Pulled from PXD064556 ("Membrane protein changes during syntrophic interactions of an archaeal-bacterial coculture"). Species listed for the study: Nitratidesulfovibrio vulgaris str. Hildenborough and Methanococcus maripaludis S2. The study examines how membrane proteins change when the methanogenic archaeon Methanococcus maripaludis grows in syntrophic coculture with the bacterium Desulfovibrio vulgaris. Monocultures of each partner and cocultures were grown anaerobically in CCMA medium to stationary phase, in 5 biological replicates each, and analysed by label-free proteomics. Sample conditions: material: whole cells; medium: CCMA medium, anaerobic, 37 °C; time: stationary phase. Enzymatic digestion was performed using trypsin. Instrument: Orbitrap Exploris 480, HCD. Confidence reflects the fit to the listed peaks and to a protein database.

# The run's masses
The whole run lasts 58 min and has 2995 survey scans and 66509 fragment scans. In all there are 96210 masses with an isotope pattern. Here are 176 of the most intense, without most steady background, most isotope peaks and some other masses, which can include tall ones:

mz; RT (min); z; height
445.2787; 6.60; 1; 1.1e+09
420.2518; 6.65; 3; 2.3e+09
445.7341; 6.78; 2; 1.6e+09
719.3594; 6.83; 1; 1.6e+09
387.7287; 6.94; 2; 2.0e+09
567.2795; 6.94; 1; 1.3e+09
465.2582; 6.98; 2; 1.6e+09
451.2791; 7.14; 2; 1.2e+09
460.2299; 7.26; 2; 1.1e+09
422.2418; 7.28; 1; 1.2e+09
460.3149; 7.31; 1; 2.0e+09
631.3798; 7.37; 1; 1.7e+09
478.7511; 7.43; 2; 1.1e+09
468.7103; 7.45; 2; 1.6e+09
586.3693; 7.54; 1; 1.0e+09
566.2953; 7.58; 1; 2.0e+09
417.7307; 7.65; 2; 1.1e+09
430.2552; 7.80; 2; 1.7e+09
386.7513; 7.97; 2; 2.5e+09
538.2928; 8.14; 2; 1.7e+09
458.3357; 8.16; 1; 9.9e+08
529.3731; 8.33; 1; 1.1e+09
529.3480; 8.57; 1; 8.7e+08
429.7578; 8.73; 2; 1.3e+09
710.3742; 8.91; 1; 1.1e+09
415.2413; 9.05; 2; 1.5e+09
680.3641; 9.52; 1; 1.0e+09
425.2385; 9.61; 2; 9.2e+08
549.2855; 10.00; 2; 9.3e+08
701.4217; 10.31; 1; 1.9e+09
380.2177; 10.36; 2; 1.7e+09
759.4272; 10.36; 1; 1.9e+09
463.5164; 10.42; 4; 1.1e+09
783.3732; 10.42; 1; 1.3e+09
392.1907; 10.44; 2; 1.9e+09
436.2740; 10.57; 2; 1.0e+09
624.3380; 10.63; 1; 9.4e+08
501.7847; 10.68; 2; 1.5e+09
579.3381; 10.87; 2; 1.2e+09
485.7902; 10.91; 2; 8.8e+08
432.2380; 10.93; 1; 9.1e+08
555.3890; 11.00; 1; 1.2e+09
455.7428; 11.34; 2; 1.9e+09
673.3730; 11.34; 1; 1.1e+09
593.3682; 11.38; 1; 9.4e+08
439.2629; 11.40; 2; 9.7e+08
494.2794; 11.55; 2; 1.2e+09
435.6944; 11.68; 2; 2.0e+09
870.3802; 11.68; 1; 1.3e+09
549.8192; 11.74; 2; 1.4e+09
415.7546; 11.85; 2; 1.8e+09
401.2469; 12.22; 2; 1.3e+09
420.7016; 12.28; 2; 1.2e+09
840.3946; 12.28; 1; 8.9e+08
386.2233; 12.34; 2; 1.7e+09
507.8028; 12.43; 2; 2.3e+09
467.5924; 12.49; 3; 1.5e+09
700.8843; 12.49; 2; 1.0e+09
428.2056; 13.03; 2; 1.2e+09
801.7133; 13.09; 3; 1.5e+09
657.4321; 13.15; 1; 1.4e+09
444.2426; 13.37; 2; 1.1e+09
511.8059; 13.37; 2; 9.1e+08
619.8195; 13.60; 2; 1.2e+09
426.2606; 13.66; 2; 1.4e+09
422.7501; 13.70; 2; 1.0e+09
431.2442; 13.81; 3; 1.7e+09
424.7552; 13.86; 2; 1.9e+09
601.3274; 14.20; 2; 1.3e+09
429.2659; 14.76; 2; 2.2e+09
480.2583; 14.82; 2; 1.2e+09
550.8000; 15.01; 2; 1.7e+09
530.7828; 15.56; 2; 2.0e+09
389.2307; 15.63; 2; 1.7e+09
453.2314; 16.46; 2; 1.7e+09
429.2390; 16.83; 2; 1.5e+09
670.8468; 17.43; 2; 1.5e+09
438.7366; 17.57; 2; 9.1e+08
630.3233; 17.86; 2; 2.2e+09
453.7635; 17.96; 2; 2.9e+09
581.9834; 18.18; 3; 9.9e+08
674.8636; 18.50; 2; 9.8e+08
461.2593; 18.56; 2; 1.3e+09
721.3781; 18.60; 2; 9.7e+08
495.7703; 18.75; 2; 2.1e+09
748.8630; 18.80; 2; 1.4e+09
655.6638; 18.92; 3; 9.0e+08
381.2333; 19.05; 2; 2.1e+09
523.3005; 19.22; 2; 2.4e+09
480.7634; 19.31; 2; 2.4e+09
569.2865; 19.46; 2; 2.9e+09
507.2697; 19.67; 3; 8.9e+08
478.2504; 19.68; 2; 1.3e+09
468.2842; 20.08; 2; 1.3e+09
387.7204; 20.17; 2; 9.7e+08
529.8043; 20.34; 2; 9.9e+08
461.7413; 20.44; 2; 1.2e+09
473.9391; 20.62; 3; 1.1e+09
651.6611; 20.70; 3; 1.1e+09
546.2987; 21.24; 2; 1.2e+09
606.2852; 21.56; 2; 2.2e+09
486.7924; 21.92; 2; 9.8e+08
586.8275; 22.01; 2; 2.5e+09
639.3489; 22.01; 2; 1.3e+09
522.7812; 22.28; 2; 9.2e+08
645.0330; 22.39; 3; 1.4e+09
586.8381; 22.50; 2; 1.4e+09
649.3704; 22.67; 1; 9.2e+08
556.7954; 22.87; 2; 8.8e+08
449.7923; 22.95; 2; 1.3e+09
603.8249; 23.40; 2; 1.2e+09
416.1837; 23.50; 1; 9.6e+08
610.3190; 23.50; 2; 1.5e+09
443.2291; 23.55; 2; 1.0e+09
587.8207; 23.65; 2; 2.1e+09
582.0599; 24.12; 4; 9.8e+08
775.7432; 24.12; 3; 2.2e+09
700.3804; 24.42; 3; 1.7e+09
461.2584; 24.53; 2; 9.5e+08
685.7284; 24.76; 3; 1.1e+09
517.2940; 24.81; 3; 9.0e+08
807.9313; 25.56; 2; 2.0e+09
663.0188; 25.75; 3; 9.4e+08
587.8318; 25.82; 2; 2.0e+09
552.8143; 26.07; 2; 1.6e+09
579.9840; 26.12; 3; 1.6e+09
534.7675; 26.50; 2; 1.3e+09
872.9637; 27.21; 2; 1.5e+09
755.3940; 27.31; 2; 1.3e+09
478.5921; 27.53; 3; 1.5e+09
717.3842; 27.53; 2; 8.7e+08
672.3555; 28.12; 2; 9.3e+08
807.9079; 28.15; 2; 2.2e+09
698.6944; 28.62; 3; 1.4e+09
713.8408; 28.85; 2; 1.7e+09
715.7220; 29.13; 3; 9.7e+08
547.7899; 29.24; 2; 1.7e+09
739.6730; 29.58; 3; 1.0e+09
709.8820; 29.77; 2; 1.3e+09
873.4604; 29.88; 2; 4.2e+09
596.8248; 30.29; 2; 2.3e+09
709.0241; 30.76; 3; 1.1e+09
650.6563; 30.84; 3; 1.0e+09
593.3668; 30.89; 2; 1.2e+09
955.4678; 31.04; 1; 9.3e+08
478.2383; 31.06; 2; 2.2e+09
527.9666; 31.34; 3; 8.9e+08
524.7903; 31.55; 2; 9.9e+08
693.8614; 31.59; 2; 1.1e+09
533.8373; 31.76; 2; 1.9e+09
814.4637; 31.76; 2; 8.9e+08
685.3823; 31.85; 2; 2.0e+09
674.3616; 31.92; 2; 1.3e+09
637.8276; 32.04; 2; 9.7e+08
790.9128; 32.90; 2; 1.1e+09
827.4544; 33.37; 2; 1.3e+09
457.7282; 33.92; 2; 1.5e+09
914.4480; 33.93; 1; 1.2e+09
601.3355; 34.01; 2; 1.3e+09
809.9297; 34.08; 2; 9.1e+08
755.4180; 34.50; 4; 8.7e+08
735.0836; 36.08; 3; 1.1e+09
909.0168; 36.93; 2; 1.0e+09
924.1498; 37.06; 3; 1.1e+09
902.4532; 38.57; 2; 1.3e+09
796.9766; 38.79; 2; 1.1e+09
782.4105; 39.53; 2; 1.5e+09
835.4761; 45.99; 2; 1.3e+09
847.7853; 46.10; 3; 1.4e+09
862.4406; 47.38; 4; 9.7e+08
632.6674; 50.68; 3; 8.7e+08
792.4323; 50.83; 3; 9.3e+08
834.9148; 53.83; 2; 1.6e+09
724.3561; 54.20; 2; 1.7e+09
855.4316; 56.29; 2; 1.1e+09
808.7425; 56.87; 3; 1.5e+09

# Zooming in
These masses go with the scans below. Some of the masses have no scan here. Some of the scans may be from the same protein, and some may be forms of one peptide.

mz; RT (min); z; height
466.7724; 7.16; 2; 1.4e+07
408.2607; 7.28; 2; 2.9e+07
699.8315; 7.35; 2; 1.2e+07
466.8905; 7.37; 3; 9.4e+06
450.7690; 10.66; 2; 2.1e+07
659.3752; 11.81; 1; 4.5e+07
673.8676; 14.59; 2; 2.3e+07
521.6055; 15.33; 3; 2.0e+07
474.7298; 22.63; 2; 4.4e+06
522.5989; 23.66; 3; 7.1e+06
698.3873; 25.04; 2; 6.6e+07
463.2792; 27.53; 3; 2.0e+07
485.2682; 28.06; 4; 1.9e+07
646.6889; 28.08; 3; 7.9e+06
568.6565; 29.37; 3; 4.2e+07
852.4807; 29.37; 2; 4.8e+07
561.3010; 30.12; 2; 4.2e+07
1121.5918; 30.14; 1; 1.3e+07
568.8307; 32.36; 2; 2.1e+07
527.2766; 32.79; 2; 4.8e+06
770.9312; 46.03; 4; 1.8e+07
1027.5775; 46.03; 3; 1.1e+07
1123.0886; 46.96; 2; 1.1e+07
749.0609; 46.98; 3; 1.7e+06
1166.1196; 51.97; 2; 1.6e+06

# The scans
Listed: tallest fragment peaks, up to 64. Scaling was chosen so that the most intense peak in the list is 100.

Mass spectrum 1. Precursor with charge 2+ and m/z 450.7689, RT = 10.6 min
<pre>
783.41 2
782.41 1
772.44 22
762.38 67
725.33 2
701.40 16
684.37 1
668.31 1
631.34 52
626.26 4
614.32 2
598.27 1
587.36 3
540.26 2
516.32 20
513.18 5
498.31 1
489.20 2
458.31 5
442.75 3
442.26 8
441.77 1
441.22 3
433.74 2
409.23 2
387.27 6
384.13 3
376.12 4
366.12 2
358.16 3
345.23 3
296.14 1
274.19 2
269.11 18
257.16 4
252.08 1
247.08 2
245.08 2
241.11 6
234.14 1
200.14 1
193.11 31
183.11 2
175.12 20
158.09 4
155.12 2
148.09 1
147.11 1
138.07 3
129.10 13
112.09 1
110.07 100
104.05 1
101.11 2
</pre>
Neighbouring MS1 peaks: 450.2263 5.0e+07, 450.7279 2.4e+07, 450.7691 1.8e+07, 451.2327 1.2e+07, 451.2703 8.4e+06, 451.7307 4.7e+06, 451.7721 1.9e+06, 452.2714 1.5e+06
Peptide candidates:
1. KANELGIR (0.99)
Protein: Large ribosomal subunit protein eL32 (rpl32e, Q6LXD6, Methanococcus maripaludis)
Explained peaks: 175.12: y1, 345.23: y3, 458.31: y4, 587.36: y5, 701.40: y6, 772.44: y7, 200.14: b2, 158.09: y1-17, 684.37: y6-17, 183.11: b2-17, 101.11: a1, 442.26: parent-17^2, 112.09: imm. R-17
Likely co-fragmented peptide: HMDEIVR (2+, m/z 450.23): 269.11: b2, 274.19: y2, 384.13: b3, 387.27: y3, 513.18: b4, 516.32: y4, 626.26: b5, 631.34: y5, 725.33: b6, 762.38: y6

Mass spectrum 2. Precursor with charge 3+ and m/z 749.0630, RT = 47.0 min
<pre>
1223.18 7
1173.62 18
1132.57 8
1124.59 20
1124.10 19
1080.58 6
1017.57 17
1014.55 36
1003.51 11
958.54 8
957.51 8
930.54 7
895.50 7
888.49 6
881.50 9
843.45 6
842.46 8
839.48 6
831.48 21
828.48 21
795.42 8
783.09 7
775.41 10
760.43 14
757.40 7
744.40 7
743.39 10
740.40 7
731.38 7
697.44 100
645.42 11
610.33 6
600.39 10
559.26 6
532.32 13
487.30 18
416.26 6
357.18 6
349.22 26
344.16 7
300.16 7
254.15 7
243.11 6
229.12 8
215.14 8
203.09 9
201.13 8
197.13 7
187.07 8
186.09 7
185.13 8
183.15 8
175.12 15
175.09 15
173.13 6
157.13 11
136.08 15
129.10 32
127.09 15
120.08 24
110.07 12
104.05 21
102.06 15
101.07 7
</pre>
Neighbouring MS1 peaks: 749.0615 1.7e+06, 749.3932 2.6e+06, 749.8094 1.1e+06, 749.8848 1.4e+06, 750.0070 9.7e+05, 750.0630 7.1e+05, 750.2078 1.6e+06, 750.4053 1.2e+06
Peptide candidates:
1. LADGGTLFLDEVGEMPLAIQR (0.99)
Protein: Sigma-54 dependent DNA-binding response regulator (DVU_3023, Q726T3, Nitratidesulfovibrio vulgaris)
Explained peaks: 175.12: y1, 416.26: y3, 487.30: y4, 600.39: y5, 697.44: y6, 349.22: y6^2, 828.48: y7, 957.51: y8, 1014.55: y9, 185.13: b2, 300.16: b3, 357.18: b4, 775.41: b8, 888.49: b9, 1003.51: b10, 1132.57: b11, 610.33: b7-18, 757.40: b8-18, 157.13: a2, 743.39: parent-17^3, 187.07: AD internal, 197.13: TL-18 internal, 201.13: LD-28 internal, 215.14: TL internal, 229.12: LD internal, 101.07: imm. Q, 102.06: imm. E, 104.05: imm. M, 120.08: imm. F
Likely co-fragmented peptide: AMLQDIAVLTGGQVVSEDMGIKLENISVADLGTAKR (5+, m/z 749.41): 203.09: b2, 532.32: y5, 559.26: b5, 831.48: y8, 930.54: y9

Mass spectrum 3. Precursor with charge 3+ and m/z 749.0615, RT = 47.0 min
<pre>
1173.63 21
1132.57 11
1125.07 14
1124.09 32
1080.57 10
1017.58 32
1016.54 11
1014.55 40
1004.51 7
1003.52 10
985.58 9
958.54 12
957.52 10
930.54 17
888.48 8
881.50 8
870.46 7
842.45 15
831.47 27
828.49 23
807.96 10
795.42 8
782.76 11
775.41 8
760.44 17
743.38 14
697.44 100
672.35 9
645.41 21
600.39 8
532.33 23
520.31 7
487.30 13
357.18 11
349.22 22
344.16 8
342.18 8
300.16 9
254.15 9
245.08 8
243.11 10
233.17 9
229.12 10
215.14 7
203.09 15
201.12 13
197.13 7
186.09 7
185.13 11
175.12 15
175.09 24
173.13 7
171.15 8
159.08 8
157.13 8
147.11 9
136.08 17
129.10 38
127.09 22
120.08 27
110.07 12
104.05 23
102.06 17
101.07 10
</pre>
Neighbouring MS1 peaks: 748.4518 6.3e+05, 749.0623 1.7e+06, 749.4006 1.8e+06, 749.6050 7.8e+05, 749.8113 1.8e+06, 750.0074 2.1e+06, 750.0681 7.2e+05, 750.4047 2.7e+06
Same precursor as scan 2 and at about the same time. Recurring here: scan 2's y1, y4, y5, y6, y6^2, y7, y8 and y9.
Peptide candidates:
1. LADGGTLFLDEVGEMPLAIQR (0.99)
Protein: Sigma-54 dependent DNA-binding response regulator (DVU_3023, Q726T3, Nitratidesulfovibrio vulgaris)
Explained peaks: 175.12: y1, 487.30: y4, 600.39: y5, 697.44: y6, 349.22: y6^2, 828.49: y7, 957.52: y8, 1014.55: y9, 185.13: b2, 300.16: b3, 357.18: b4, 775.41: b8, 888.48: b9, 1003.52: b10, 1132.57: b11, 157.13: a2, 743.38: parent-17^3, 101.07: imm. Q, 102.06: imm. E, 104.05: imm. M, 120.08: imm. F, 958.54: y8 M+1
Likely co-fragmented peptide: AMLQDIAVLTGGQVVSEDMGIKLENISVADLGTAKR (5+, m/z 749.41): 203.09: b2, 532.33: y5, 645.41: y6, 760.44: y7, 831.47: y8, 842.45: b8, 930.54: y9, 1017.58: y10

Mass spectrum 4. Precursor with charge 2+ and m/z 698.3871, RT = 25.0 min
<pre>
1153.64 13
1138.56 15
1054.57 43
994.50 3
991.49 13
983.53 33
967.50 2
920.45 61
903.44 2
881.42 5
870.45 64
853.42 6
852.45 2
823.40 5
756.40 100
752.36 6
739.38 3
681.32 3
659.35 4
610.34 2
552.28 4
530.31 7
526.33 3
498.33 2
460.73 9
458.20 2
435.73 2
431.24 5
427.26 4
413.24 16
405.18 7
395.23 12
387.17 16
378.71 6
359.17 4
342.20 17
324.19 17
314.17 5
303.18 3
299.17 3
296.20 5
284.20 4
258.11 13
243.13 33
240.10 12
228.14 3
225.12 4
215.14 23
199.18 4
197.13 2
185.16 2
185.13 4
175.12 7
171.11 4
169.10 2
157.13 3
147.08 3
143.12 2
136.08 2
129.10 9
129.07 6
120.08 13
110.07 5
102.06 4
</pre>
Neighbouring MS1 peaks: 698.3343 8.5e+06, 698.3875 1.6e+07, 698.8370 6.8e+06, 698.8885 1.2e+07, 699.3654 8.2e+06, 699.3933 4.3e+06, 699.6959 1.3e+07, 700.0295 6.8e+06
Peptide candidates:
1. ELVALNPEVQGAR (0.99)
Protein: Large ribosomal subunit protein eL32 (rpl32e, Q6LXD6, Methanococcus maripaludis)
Explained peaks: 175.12: y1, 303.18: y3, 431.24: y4, 530.31: y5, 659.35: y6, 756.40: y7, 378.71: y7^2, 870.45: y8, 435.73: y8^2, 983.53: y9, 1054.57: y10, 1153.64: y11, 243.13: b2, 342.20: b3, 413.24: b4, 526.33: b5, 739.38: y7-17, 853.42: y8-17, 225.12: b2-18, 324.19: b3-18, 395.23: b4-18, 102.06: a1, 215.14: a2, 498.33: a5, 129.07: GA internal, 143.12: VA-28 internal, 157.13: AL-28 internal, 171.11: VA internal, 185.13: AL internal, 228.14: LN internal, 284.20: LVA internal, 299.17: ALN internal
Likely co-fragmented peptide: EQFAPAAETFER (2+, m/z 698.34): 258.11: b2, 405.18: b3, 552.28: y4, 681.32: y5, 752.36: y6, 823.40: y7, 920.45: y8, 991.49: y9, 1138.56: y10

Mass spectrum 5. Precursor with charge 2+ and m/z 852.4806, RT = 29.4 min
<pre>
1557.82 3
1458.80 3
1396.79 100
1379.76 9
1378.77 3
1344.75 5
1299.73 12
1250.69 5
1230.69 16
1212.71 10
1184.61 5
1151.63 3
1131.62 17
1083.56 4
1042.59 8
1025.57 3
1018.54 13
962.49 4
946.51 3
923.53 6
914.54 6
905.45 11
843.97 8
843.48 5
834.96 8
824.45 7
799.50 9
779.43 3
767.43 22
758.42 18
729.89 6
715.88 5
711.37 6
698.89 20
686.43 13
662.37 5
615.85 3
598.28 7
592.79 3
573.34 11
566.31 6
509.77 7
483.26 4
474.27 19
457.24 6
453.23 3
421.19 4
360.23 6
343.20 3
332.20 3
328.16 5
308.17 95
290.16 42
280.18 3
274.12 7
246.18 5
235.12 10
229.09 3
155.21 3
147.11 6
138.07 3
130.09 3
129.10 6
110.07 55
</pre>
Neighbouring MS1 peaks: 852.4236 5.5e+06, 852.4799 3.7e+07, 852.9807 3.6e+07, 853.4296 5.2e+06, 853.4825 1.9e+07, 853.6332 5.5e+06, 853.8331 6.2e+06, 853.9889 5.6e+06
Peptide candidates:
1. GLHPSGLQDILVNNVK (0.99)
Protein: Large ribosomal subunit protein eL32 (rpl32e, Q6LXD6, Methanococcus maripaludis)
Explained peaks: 147.11: y1, 246.18: y2, 360.23: y3, 474.27: y4, 573.34: y5, 686.43: y6, 799.50: y7, 914.54: y8, 1042.59: y9, 1212.71: y11, 1299.73: y12, 1396.79: y13, 698.89: y13^2, 767.43: y14^2, 308.17: b3, 662.37: b7, 905.45: b9, 453.23: b9^2, 1018.54: b10, 509.77: b10^2, 1131.62: b11, 566.31: b11^2, 1230.69: b12, 615.85: b12^2, 1344.75: b13, 729.89: b14^2, 1557.82: b15, 779.43: b15^2, 129.10: y1-18, 130.09: y1-17, 343.20: y3-17, 457.24: y4-17, 1025.57: y9-17, 1378.77: y13-18, 1379.76: y13-17, 758.42: y14-18^2, 290.16: b3-18, 280.18: a3, 843.48: parent-18^2, 843.97: parent-17^2, 229.09: NN internal, 235.12: HP internal, 328.16: VNN internal, 483.26: PSGLQ internal, 598.28: PSGLQD internal, 110.07: imm. H

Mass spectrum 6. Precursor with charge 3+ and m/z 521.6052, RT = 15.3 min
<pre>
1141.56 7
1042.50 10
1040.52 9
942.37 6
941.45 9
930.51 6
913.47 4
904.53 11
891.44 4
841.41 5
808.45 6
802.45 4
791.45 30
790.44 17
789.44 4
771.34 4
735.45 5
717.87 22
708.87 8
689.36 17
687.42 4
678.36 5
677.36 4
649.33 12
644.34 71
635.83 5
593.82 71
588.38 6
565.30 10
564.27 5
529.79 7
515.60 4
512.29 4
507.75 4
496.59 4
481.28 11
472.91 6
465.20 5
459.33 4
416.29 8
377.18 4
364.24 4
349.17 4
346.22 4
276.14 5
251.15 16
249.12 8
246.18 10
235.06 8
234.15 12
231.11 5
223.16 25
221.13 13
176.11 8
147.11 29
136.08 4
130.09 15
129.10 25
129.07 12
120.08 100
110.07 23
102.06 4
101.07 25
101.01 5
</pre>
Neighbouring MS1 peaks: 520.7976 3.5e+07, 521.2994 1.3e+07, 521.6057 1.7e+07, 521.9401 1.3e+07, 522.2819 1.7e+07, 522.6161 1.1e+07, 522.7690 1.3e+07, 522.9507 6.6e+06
Peptide candidates:
1. GAFTGAQQDRDGLVK (0.99)
Protein: Sigma-54 dependent DNA-binding response regulator (DVU_3023, Q726T3, Nitratidesulfovibrio vulgaris)
Explained peaks: 147.11: y1, 246.18: y2, 416.29: y4, 687.42: y6, 802.45: y7, 930.51: y8, 529.79: y9^2, 565.30: y10^2, 593.82: y11^2, 644.34: y12^2, 717.87: y13^2, 129.07: b2, 276.14: b3, 377.18: b4, 129.10: y1-18, 130.09: y1-17, 635.83: y12-17^2, 708.87: y13-18^2, 101.07: a2, 515.60: parent-18^3, 221.13: FT-28 internal, 231.11: FT-18 internal, 249.12: FT internal, 120.08: imm. F

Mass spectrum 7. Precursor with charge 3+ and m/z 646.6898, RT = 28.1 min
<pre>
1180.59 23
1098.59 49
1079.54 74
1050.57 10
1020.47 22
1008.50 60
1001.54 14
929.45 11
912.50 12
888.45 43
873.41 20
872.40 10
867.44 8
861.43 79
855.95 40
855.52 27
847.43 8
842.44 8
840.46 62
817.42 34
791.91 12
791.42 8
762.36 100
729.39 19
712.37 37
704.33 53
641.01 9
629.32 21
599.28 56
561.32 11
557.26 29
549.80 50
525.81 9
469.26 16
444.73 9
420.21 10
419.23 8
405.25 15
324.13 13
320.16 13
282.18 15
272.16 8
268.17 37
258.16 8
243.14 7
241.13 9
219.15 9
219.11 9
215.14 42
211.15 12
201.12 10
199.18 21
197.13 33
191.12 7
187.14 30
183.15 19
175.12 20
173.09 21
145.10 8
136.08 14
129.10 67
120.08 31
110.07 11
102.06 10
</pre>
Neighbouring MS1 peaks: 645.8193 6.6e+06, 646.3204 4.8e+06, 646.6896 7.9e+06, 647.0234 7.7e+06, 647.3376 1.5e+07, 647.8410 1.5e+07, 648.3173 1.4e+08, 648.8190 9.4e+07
Peptide candidates:
1. TRPEDLKPLAIFHMNR (0.99)
Protein: Sigma-54 dependent DNA-binding response regulator (DVU_3023, Q726T3, Nitratidesulfovibrio vulgaris)
Explained peaks: 175.12: y1, 420.21: y3, 557.26: y4, 704.33: y5, 817.42: y6, 888.45: y7, 444.73: y7^2, 1001.54: y8, 1098.59: y9, 549.80: y9^2, 258.16: b2, 599.28: b5, 712.37: b6, 840.46: b7, 469.26: b8^2, 525.81: b9^2, 561.32: b10^2, 241.13: b2-17, 641.01: parent-17^3, 282.18: PLA internal, 102.06: imm. E, 110.07: imm. H, 120.08: imm. F
Likely co-fragmented peptide: ITAFVDGMNAVR (2+, m/z 647.34): 215.14: b2, 762.36: y7, 861.43: y8, 1008.50: y9, 1079.54: y10, 1180.59: y11

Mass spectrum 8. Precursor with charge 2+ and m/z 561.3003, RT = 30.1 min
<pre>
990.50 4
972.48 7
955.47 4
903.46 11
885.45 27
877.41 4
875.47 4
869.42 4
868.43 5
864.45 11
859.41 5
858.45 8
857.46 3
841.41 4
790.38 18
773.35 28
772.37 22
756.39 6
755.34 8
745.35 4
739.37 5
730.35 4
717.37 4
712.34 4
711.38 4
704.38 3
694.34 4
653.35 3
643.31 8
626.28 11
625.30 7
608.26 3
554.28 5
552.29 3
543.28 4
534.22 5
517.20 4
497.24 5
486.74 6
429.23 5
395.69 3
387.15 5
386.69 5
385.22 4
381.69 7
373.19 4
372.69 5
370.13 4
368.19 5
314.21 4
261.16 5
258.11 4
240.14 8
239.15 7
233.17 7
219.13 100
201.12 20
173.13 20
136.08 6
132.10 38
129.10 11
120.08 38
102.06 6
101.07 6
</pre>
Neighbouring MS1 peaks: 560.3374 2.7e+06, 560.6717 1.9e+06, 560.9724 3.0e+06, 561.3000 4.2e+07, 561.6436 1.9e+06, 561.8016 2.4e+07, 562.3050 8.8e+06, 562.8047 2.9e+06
Peptide candidates:
1. QKQEEFLSL (0.99)
Protein: Large ribosomal subunit protein eL32 (rpl32e, Q6LXD6, Methanococcus maripaludis)
Explained peaks: 132.10: y1, 219.13: y2, 385.22: b3, 643.31: b5, 790.38: b6, 395.69: b6^2, 903.46: b7, 990.50: b8, 201.12: y2-18, 314.21: y3-18, 239.15: b2-18, 240.14: b2-17, 368.19: b3-17, 497.24: b4-17, 625.30: b5-18, 626.28: b5-17, 772.37: b6-18, 773.35: b6-17, 386.69: b6-18^2, 885.45: b7-18, 972.48: b8-18, 486.74: b8-18^2, 101.07: a1, 875.47: a7, 552.29: parent-18^2, 233.17: FL-28 internal, 258.11: QE internal, 261.16: FL internal, 387.15: QEE internal, 534.22: QEEF internal, 102.06: imm. E, 120.08: imm. F

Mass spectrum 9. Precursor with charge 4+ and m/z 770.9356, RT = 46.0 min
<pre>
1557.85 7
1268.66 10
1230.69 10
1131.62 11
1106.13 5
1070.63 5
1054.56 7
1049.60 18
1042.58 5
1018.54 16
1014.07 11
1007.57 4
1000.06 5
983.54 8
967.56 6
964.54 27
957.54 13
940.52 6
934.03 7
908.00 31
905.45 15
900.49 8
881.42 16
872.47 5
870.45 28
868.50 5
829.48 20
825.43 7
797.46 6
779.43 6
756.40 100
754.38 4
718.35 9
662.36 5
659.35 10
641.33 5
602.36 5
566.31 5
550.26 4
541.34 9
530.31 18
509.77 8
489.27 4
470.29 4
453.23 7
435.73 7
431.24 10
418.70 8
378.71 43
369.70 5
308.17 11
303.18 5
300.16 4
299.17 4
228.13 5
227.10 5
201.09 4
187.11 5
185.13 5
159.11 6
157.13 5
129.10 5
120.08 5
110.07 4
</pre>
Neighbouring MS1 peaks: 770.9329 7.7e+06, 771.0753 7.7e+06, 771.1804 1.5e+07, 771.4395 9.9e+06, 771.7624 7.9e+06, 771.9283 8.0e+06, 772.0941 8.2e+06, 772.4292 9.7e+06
Against scan 5, the neutral mass is about 1376.77 Da heavier. The peaks in common include scan 5's b9^2, b10, b10^2, b11, b11^2, b12, b15 and b15^2.
Peptide candidates:
1. GLHPSGLQDILVNNVKELVALNPEVQGAR (0.99)
Protein: Large ribosomal subunit protein eL32 (rpl32e, Q6LXD6, Methanococcus maripaludis)
Explained peaks: 303.18: y3, 431.24: y4, 530.31: y5, 659.35: y6, 756.40: y7, 378.71: y7^2, 870.45: y8, 435.73: y8^2, 983.54: y9, 1054.56: y10, 308.17: b3, 662.36: b7, 905.45: b9, 453.23: b9^2, 1018.54: b10, 509.77: b10^2, 1131.62: b11, 566.31: b11^2, 1230.69: b12, 1557.85: b15, 779.43: b15^2, 908.00: b17^2, 964.54: b18^2, 1014.07: b19^2, 1049.60: b20^2, 1106.13: b21^2, 641.33: y6-18, 369.70: y7-18^2, 157.13: AL-28 internal, 185.13: AL internal, 227.10: PE internal, 228.13: LN internal, 299.17: GLQ internal, 110.07: imm. H

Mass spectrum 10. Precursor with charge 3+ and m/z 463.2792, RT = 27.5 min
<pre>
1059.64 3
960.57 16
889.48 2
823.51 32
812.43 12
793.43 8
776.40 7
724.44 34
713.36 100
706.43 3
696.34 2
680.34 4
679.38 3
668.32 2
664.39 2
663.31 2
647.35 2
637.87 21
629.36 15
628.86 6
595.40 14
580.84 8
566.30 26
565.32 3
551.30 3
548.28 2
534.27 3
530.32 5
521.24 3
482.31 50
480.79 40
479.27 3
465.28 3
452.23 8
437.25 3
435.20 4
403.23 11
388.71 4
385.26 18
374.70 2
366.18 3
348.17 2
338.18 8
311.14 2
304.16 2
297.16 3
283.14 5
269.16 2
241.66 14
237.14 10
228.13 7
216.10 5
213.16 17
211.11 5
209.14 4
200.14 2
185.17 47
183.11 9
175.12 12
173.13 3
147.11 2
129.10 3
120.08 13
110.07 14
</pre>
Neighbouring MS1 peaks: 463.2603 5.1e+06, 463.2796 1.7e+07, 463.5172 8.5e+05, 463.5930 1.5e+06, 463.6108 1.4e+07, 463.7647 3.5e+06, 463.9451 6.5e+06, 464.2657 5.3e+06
Peptide candidates:
1. LNTVHVELPPLR (0.99)
Protein: Sigma-54 dependent DNA-binding response regulator (DVU_3023, Q726T3, Nitratidesulfovibrio vulgaris)
Explained peaks: 175.12: y1, 385.26: y3, 482.31: y4, 241.66: y4^2, 595.40: y5, 724.44: y6, 823.51: y7, 960.57: y8, 480.79: y8^2, 1059.64: y9, 530.32: y9^2, 580.84: y10^2, 637.87: y11^2, 228.13: b2, 565.32: b5, 793.43: b7, 465.28: y4-17, 706.43: y6-18, 628.86: y11-18^2, 629.36: y11-17^2, 211.11: b2-17, 548.28: b5-17, 647.35: b6-17, 776.40: b7-17, 388.71: b7-17^2, 889.48: b8-17, 200.14: a2, 209.14: VH-28 internal, 216.10: NT internal, 237.14: VH internal, 338.18: TVH internal, 348.17: HVE-18 internal, 366.18: HVE internal, 437.25: TVHV internal, 452.23: NTVH internal, 479.27: HVEL internal, 110.07: imm. H

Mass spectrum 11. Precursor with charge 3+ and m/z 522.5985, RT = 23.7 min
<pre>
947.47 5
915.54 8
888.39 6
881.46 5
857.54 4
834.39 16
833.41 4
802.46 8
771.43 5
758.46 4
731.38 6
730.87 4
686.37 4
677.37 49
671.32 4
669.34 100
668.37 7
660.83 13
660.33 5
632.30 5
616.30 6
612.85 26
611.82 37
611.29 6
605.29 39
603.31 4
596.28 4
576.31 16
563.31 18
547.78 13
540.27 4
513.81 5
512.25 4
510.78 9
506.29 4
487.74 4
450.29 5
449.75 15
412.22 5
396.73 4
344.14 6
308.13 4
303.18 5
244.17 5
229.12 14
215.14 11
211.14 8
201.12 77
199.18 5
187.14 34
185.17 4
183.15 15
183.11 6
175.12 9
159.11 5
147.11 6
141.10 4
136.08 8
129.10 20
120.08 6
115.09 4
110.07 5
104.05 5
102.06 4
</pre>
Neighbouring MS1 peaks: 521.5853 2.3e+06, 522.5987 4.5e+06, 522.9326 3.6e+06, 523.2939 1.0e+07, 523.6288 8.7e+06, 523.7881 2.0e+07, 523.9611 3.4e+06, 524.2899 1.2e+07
Peptide candidates:
1. DLDAMVERGEFRK (0.99)
Protein: Sigma-54 dependent DNA-binding response regulator (DVU_3023, Q726T3, Nitratidesulfovibrio vulgaris)
Explained peaks: 147.11: y1, 450.29: y3, 396.73: y6^2, 510.78: y8^2, 576.31: y9^2, 611.82: y10^2, 669.34: y11^2, 229.12: b2, 129.10: y1-18, 603.31: y10-17^2, 660.33: y11-18^2, 660.83: y11-17^2, 201.12: a2, 102.06: imm. E, 104.05: imm. M, 120.08: imm. F

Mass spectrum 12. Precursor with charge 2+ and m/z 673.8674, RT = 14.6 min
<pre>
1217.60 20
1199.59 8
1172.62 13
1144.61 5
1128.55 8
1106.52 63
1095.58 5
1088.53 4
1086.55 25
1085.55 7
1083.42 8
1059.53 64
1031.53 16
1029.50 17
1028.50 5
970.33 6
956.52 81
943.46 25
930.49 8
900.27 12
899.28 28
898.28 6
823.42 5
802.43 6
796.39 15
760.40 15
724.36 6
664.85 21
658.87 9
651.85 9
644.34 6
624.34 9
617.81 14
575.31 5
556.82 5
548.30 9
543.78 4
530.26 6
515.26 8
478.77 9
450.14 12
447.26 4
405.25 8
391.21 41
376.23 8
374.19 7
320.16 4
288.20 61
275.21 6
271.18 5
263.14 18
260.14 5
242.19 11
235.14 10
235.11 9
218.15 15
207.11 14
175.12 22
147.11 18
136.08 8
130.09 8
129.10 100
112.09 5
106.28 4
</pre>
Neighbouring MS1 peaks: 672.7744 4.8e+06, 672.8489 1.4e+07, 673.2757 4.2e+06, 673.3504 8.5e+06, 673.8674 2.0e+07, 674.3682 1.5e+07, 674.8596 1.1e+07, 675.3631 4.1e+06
Peptide candidates:
1. SFRPVGGTQEIR (0.99)
Protein: Sigma-54 dependent DNA-binding response regulator (DVU_3023, Q726T3, Nitratidesulfovibrio vulgaris)
Explained peaks: 175.12: y1, 288.20: y2, 760.40: y7, 956.52: y9, 478.77: y9^2, 556.82: y10^2, 235.11: b2, 391.21: b3, 644.34: b6, 802.43: b8, 930.49: b9, 1059.53: b10, 530.26: b10^2, 1172.62: b11, 271.18: y2-17, 1095.58: y10-17, 548.30: y10-17^2, 374.19: b3-17, 207.11: a2, 1031.53: a10, 664.85: parent-18^2, 112.09: imm. R-17

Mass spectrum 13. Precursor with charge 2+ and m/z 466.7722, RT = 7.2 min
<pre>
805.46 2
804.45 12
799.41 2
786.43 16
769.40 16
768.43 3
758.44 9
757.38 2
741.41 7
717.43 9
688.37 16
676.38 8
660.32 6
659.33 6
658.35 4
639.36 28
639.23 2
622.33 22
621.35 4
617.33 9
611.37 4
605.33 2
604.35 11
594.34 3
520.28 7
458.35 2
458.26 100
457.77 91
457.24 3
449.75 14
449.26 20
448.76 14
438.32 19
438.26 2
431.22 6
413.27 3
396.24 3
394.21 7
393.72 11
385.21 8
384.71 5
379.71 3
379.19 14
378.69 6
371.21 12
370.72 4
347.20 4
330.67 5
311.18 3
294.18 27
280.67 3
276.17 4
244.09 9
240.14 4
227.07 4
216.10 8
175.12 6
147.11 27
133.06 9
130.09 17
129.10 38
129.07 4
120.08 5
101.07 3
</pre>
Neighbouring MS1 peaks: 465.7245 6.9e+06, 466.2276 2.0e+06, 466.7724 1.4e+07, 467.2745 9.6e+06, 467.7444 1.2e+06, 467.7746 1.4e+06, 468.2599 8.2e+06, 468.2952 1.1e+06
Peptide candidates:
1. QKRPEFK (0.95)
Protein: Large ribosomal subunit protein eL32 (rpl32e, Q6LXD6, Methanococcus maripaludis)
Explained peaks: 147.11: y1, 294.18: y2, 520.28: y4, 676.38: y5, 413.27: b3, 639.36: b5, 786.43: b6, 393.72: b6^2, 129.10: y1-18, 130.09: y1-17, 276.17: y2-18, 240.14: b2-17, 396.24: b3-17, 621.35: b5-18, 622.33: b5-17, 311.18: b5-18^2, 769.40: b6-17, 384.71: b6-18^2, 385.21: b6-17^2, 101.07: a1, 611.37: a5, 758.44: a6, 457.77: parent-18^2, 458.26: parent-17^2, 120.08: imm. F

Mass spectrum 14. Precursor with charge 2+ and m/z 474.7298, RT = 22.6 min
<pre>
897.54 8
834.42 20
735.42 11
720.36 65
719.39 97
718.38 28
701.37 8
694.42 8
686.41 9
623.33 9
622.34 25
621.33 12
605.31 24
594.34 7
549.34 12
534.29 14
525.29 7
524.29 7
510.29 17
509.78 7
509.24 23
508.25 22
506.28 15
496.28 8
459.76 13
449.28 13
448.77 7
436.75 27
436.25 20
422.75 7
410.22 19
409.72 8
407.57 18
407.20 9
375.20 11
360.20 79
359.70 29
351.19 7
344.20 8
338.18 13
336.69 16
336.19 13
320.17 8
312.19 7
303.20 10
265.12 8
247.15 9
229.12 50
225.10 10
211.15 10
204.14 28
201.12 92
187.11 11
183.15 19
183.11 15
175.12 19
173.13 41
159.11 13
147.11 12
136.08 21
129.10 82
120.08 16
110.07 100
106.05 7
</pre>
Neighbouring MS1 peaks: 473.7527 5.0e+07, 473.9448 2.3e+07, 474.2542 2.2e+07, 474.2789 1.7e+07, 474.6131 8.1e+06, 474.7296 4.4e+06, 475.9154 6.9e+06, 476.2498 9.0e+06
Peptide candidates:
1. DLDAMVER (0.90)
Protein: Sigma-54 dependent DNA-binding response regulator (DVU_3023, Q726T3, Nitratidesulfovibrio vulgaris)
Explained peaks: 175.12: y1, 605.31: y5, 229.12: b2, 201.12: a2
Likely co-fragmented peptide: SLHSVPLHFVVKG (3+, m/z 473.94): 204.14: y2, 303.20: y3, 338.18: b3, 549.34: y5, 621.33: b6

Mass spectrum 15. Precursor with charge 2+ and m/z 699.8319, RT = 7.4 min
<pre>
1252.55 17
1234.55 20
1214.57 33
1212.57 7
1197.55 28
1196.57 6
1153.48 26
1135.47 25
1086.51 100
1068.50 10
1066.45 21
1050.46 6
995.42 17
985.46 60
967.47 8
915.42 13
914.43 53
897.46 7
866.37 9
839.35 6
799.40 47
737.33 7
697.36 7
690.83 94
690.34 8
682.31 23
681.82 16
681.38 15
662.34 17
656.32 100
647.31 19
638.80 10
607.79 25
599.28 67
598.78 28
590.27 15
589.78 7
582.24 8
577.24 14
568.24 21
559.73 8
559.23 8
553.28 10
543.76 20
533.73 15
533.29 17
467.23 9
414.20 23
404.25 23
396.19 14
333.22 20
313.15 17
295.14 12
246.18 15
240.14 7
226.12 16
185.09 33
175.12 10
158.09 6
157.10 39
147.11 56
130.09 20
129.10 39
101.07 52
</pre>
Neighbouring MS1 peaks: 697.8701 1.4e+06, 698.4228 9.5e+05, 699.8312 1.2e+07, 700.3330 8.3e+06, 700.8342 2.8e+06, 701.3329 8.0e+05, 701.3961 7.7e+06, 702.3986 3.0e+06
Peptide candidates:
1. SPQTADHEEASVK (0.99)
Protein: Sigma-54 dependent DNA-binding response regulator (DVU_3023, Q726T3, Nitratidesulfovibrio vulgaris)
Explained peaks: 147.11: y1, 246.18: y2, 333.22: y3, 404.25: y4, 533.29: y5, 662.34: y6, 799.40: y7, 914.43: y8, 985.46: y9, 1086.51: y10, 543.76: y10^2, 1214.57: y11, 607.79: y11^2, 656.32: y12^2, 185.09: b2, 313.15: b3, 414.20: b4, 737.33: b7, 866.37: b8, 995.42: b9, 1066.45: b10, 533.73: b10^2, 1153.48: b11, 577.24: b11^2, 1252.55: b12, 129.10: y1-18, 130.09: y1-17, 1068.50: y10-18, 1196.57: y11-18, 1197.55: y11-17, 598.78: y11-18^2, 599.28: y11-17^2, 647.31: y12-18^2, 295.14: b3-18, 396.19: b4-18, 467.23: b5-18, 1135.47: b11-18, 568.24: b11-18^2, 1234.55: b12-18, 157.10: a2, 690.83: parent-18^2, 226.12: PQ internal, 101.07: imm. Q

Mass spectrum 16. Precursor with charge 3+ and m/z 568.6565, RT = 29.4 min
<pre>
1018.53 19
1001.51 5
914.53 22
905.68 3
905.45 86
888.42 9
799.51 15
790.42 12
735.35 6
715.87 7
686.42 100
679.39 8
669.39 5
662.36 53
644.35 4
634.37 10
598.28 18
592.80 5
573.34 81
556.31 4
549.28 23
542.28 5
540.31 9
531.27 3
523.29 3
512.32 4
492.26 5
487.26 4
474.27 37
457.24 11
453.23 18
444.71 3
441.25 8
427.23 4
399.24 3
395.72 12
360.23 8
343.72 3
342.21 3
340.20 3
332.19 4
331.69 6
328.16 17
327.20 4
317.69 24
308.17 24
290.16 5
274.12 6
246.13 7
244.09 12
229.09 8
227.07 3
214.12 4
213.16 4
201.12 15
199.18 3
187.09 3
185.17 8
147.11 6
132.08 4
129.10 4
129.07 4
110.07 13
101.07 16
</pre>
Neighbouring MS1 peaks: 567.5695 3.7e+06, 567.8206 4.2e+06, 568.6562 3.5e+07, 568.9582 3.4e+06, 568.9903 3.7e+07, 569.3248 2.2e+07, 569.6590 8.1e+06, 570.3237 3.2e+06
The same neutral mass as scan 5, in a different charge state and at about the same time. Shared peaks include scan 5's b10, y1, y3, y4, y5, y6, y7 and y8.
Peptide candidates:
1. GLHPSGLQDILVNNVK (0.99)
Protein: Large ribosomal subunit protein eL32 (rpl32e, Q6LXD6, Methanococcus maripaludis)
Explained peaks: 147.11: y1, 360.23: y3, 474.27: y4, 573.34: y5, 686.42: y6, 343.72: y6^2, 799.51: y7, 914.53: y8, 308.17: b3, 492.26: b5, 549.28: b6, 662.36: b7, 331.69: b7^2, 790.42: b8, 395.72: b8^2, 905.45: b9, 453.23: b9^2, 1018.53: b10, 129.10: y1-18, 457.24: y4-17, 556.31: y5-17, 669.39: y6-17, 290.16: b3-18, 531.27: b6-18, 644.35: b7-18, 888.42: b9-17, 444.71: b9-17^2, 1001.51: b10-17, 634.37: a7, 185.17: LV-28 internal, 213.16: LV internal, 214.12: VN internal, 229.09: NN internal, 244.09: QD internal, 327.20: LVN internal, 328.16: VNN internal, 342.21: DIL internal, 427.23: VNNV internal, 441.25: LVNN internal, 598.28: PSGLQD internal, 101.07: imm. Q, 110.07: imm. H

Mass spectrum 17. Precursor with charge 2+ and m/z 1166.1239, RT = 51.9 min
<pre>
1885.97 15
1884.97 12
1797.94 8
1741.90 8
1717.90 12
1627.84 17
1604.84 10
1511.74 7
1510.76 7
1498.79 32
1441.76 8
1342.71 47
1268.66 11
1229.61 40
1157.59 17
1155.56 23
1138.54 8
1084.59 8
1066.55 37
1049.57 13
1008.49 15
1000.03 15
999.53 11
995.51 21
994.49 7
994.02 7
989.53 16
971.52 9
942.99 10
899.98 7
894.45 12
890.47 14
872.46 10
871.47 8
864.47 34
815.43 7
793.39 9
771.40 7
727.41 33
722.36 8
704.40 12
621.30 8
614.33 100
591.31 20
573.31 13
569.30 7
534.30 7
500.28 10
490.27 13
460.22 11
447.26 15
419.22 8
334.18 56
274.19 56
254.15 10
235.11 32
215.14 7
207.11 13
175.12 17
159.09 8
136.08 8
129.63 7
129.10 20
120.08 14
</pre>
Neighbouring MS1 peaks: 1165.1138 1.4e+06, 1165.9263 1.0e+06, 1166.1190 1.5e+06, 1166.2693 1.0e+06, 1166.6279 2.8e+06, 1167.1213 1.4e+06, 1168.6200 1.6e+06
Peptide candidates:
1. SFVISGLEGVLYAMHLPQDVR (0.99)
Protein: Sigma-54 dependent DNA-binding response regulator (DVU_3023, Q726T3, Nitratidesulfovibrio vulgaris)
Explained peaks: 175.12: y1, 274.19: y2, 614.33: y5, 727.41: y6, 864.47: y7, 995.51: y8, 1066.55: y9, 1229.61: y10, 1342.71: y11, 1441.76: y12, 1498.79: y13, 1627.84: y14, 1797.94: y16, 1884.97: y17, 942.99: y17^2, 999.53: y18^2, 235.11: b2, 334.18: b3, 447.26: b4, 534.30: b5, 591.31: b6, 704.40: b7, 890.47: b9, 989.53: b10, 1717.90: b16, 573.31: b6-18, 815.43: b8-18, 872.46: b9-18, 971.52: b10-18, 207.11: a2, 120.08: imm. F, 136.08: imm. Y, 1000.03: y18^2 M+1, 1885.97: y17 M+1

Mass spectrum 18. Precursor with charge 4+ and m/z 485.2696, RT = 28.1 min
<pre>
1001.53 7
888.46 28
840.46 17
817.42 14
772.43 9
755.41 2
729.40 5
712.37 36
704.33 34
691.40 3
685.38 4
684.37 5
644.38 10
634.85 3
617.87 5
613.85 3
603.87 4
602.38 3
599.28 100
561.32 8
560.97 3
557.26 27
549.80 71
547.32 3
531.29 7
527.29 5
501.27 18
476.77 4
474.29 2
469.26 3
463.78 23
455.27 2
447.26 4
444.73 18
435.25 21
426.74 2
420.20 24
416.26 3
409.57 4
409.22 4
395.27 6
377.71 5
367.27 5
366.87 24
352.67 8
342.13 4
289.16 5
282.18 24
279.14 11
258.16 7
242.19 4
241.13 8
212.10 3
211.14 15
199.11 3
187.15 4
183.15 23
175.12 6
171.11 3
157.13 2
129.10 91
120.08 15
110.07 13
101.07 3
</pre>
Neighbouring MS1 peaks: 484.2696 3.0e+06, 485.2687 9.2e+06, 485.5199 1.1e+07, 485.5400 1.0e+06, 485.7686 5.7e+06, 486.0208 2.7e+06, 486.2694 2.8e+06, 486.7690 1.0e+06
Same neutral mass as scan 7, in a different charge state and at about the same time. Recurring here: that scan's y3, y4, y5, y6, y7, y7^2, y8 and y9^2.
Peptide candidates:
1. TRPEDLKPLAIFHMNR (0.99)
Protein: Sigma-54 dependent DNA-binding response regulator (DVU_3023, Q726T3, Nitratidesulfovibrio vulgaris)
Explained peaks: 175.12: y1, 289.16: y2, 420.20: y3, 557.26: y4, 279.14: y4^2, 704.33: y5, 352.67: y5^2, 817.42: y6, 409.22: y6^2, 888.46: y7, 444.73: y7^2, 1001.53: y8, 501.27: y8^2, 549.80: y9^2, 366.87: y9^3, 613.85: y10^2, 409.57: y10^3, 447.26: y11^3, 560.97: y14^3, 258.16: b2, 599.28: b5, 712.37: b6, 840.46: b7, 469.26: b8^2, 561.32: b10^2, 617.87: b11^2, 691.40: b12^2, 241.13: b2-17, 684.37: a6, 183.15: PL-28 internal, 211.14: PL internal, 242.19: LK internal, 282.18: PLA internal, 342.13: PED internal, 395.27: PLAI internal, 110.07: imm. H, 120.08: imm. F

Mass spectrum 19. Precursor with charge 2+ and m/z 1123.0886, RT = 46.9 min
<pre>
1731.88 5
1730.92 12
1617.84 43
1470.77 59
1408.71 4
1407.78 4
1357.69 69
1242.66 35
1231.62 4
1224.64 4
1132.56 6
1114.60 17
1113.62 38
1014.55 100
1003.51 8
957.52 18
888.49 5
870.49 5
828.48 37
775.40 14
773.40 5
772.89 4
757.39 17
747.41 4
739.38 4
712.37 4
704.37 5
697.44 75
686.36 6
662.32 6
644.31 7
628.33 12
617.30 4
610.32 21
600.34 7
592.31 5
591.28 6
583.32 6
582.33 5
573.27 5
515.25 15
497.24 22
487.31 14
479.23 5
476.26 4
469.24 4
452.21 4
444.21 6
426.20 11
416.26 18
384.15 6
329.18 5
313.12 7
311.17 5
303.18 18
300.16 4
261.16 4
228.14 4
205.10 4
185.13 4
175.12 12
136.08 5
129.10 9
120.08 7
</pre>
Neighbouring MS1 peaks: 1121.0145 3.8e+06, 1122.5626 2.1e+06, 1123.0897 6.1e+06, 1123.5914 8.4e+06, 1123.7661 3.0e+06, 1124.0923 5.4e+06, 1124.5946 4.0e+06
The same neutral mass as scan 3, in a different charge state and at about the same time. The peaks in common include scan 3's b9, b10, b11, y1, y6, y7, y8 and y9.
Peptide candidates:
1. LADGGTLFLDEVGEMPLAIQR (0.99)
Protein: Sigma-54 dependent DNA-binding response regulator (DVU_3023, Q726T3, Nitratidesulfovibrio vulgaris)
Explained peaks: 175.12: y1, 303.18: y2, 416.26: y3, 697.44: y6, 828.48: y7, 957.52: y8, 1014.55: y9, 1113.62: y10, 1242.66: y11, 1357.69: y12, 1470.77: y13, 1617.84: y14, 1730.92: y15, 185.13: b2, 300.16: b3, 515.25: b6, 628.33: b7, 775.40: b8, 888.49: b9, 1003.51: b10, 1132.56: b11, 1224.64: y11-18, 497.24: b6-18, 610.32: b7-18, 757.39: b8-18, 870.49: b9-18, 600.34: a7, 747.41: a8, 261.16: LF internal, 329.18: GGTL internal, 120.08: imm. F

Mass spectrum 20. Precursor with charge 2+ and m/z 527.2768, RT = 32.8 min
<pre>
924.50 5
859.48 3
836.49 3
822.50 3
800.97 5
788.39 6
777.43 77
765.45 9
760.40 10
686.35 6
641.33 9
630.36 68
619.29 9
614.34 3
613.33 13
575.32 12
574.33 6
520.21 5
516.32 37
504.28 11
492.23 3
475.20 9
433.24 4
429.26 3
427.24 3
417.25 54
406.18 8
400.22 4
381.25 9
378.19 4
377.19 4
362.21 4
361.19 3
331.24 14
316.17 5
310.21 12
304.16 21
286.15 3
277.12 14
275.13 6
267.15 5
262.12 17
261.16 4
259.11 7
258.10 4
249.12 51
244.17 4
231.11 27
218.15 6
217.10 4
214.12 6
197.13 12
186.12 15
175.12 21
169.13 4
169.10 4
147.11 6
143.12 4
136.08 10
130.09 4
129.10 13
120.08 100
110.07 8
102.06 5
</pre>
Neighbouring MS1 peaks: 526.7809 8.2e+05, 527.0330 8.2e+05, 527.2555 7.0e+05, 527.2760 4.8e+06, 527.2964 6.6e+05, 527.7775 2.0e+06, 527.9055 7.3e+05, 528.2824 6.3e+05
Peptide candidates:
1. EFFNVLER (0.99)
Protein: Sigma-54 dependent DNA-binding response regulator (DVU_3023, Q726T3, Nitratidesulfovibrio vulgaris)
Explained peaks: 175.12: y1, 304.16: y2, 417.25: y3, 516.32: y4, 630.36: y5, 777.43: y6, 924.50: y7, 277.12: b2, 400.22: y3-17, 613.33: y5-17, 760.40: y6-17, 259.11: b2-18, 406.18: b3-18, 619.29: b5-18, 102.06: a1, 249.12: a2, 262.12: FN internal, 361.19: FNV internal, 120.08: imm. F
Likely co-fragmented peptide: NVYMTLGNLAAATNK (3+, m/z 527.61): 147.11: y1, 214.12: b2, 261.16: y2, 362.21: y3, 433.24: y4, 504.28: y5, 575.32: y6

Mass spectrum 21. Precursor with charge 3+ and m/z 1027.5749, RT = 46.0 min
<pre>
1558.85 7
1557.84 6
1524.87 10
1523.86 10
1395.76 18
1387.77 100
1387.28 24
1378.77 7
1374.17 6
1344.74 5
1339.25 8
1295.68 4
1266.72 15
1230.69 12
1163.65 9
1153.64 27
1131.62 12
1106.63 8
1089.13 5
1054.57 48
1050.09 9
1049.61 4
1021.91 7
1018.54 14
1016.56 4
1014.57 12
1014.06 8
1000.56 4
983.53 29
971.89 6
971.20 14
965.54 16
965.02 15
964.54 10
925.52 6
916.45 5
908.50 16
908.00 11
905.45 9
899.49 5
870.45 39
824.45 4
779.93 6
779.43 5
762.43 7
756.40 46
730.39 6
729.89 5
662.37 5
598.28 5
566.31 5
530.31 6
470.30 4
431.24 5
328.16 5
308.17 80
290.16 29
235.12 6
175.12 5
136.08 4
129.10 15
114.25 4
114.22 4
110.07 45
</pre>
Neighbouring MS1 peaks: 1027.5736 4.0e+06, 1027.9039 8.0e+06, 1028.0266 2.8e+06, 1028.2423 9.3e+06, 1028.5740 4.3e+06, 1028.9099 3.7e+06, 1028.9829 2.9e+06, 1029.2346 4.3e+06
The same neutral mass as scan 9, in a different charge state and at about the same time. The peaks in common include that scan's b17^2, b18^2, y4, y5, y7, y8, y9 and y10.
Peptide candidates:
1. GLHPSGLQDILVNNVKELVALNPEVQGAR (0.99)
Protein: Large ribosomal subunit protein eL32 (rpl32e, Q6LXD6, Methanococcus maripaludis)
Explained peaks: 175.12: y1, 431.24: y4, 530.31: y5, 756.40: y7, 870.45: y8, 983.53: y9, 1054.57: y10, 1153.64: y11, 1266.72: y12, 1395.76: y13, 1523.86: y14, 762.43: y14^2, 1387.28: y26^2, 308.17: b3, 662.37: b7, 905.45: b9, 1018.54: b10, 1131.62: b11, 566.31: b11^2, 1230.69: b12, 1344.74: b13, 729.89: b14^2, 1557.84: b15, 779.43: b15^2, 908.00: b17^2, 964.54: b18^2, 1378.77: y26-17^2, 290.16: b3-18, 899.49: b17-17^2, 1021.91: parent-17^3, 235.12: HP internal, 328.16: VNN internal, 470.30: VKEL internal, 598.28: PSGLQD internal, 110.07: imm. H, 730.39: b14^2 M+1, 779.93: b15^2 M+1, 908.50: b17^2 M+1, 1524.87: y14 M+1, 1558.85: b15 M+1

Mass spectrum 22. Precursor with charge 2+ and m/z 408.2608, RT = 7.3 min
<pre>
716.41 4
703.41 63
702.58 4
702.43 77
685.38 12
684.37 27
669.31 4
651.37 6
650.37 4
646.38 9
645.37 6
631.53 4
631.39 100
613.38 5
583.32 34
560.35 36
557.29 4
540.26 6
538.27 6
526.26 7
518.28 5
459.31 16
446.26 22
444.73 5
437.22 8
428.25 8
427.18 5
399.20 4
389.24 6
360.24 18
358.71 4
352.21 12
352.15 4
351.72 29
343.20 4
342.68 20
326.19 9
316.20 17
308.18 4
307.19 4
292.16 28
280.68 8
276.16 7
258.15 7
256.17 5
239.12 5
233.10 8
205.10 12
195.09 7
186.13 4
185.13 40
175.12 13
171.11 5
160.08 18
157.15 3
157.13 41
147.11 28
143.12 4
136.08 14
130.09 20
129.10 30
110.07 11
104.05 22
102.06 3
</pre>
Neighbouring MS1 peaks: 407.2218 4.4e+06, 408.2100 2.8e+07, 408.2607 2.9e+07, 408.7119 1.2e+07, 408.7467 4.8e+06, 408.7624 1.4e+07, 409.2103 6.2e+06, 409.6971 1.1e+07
Peptide candidates:
1. IAATVGKR (0.99)
Protein: Large ribosomal subunit protein eL32 (rpl32e, Q6LXD6, Methanococcus maripaludis)
Explained peaks: 175.12: y1, 360.24: y3, 459.31: y4, 560.35: y5, 280.68: y5^2, 631.39: y6, 316.20: y6^2, 702.43: y7, 351.72: y7^2, 185.13: b2, 256.17: b3, 613.38: y6-18, 307.19: y6-18^2, 343.20: y7-17^2, 157.13: a2, 186.13: GK internal, 258.15: TVG internal
Likely co-fragmented peptide: MTHGLEK (2+, m/z 408.21): 147.11: y1, 233.10: b2, 276.16: y2, 389.24: y3, 427.18: b4, 446.26: y4, 540.26: b5, 583.32: y5, 669.31: b6, 684.37: y6

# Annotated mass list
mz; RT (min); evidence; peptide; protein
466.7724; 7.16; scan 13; QKRPEFK; rpl32e
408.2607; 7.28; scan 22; IAATVGKR; rpl32e
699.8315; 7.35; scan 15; SPQTADHEEASVK; Sigma-54 dependent DNA-binding response regulator (Q726T3)
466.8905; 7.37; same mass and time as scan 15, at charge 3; SPQTADHEEASVK; Sigma-54 dependent DNA-binding response regulator (Q726T3)
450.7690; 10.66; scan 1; KANELGIR; rpl32e
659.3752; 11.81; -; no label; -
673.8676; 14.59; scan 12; SFRPVGGTQEIR; Sigma-54 dependent DNA-binding response regulator (Q726T3)
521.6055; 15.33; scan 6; GAFTGAQQDRDGLVK; Sigma-54 dependent DNA-binding response regulator (Q726T3)
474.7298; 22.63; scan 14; DLDAMVER; Sigma-54 dependent DNA-binding response regulator (Q726T3)
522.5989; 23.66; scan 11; DLDAMVERGEFRK; Sigma-54 dependent DNA-binding response regulator (Q726T3)
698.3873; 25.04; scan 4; ELVALNPEVQGAR; rpl32e
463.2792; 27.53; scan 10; LNTVHVELPPLR; Sigma-54 dependent DNA-binding response regulator (Q726T3)
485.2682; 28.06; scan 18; TRPEDLKPLAIFHMNR; Sigma-54 dependent DNA-binding response regulator (Q726T3)
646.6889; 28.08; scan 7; TRPEDLKPLAIFHMNR; Sigma-54 dependent DNA-binding response regulator (Q726T3)
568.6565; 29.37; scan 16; GLHPSGLQDILVNNVK; rpl32e
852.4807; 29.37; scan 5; GLHPSGLQDILVNNVK; rpl32e
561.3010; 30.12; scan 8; QKQEEFLSL; rpl32e
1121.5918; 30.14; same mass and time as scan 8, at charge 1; QKQEEFLSL; rpl32e
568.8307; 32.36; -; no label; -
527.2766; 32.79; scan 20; EFFNVLER; Sigma-54 dependent DNA-binding response regulator (Q726T3)
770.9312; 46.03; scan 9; GLHPSGLQDILVNNVKELVALNPEVQGAR; rpl32e
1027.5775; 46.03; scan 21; GLHPSGLQDILVNNVKELVALNPEVQGAR; rpl32e
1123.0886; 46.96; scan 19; LADGGTLFLDEVGEMPLAIQR; Sigma-54 dependent DNA-binding response regulator (Q726T3)
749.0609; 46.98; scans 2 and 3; LADGGTLFLDEVGEMPLAIQR; Sigma-54 dependent DNA-binding response regulator (Q726T3)
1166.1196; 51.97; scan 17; SFVISGLEGVLYAMHLPQDVR; Sigma-54 dependent DNA-binding response regulator (Q726T3)

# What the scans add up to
- Scans 1, 4, 5, 8, 9, 13, 16, 21 and 22: 7 peptides of Large ribosomal subunit protein eL32 (rpl32e, Q6LXD6, Methanococcus maripaludis). These scans cover residues 16-22, 69-105, 113-120 and 127-135 of its 135 residues.
- Scans 2, 3, 6, 7, 10, 11, 12, 14, 15, 17, 18, 19 and 20: 10 peptides of Sigma-54 dependent DNA-binding response regulator (DVU_3023, Q726T3, Nitratidesulfovibrio vulgaris). These scans cover residues 216-251, 261-272, 284-296, 302-329, 360-388 and 399-411 of its 474 residues.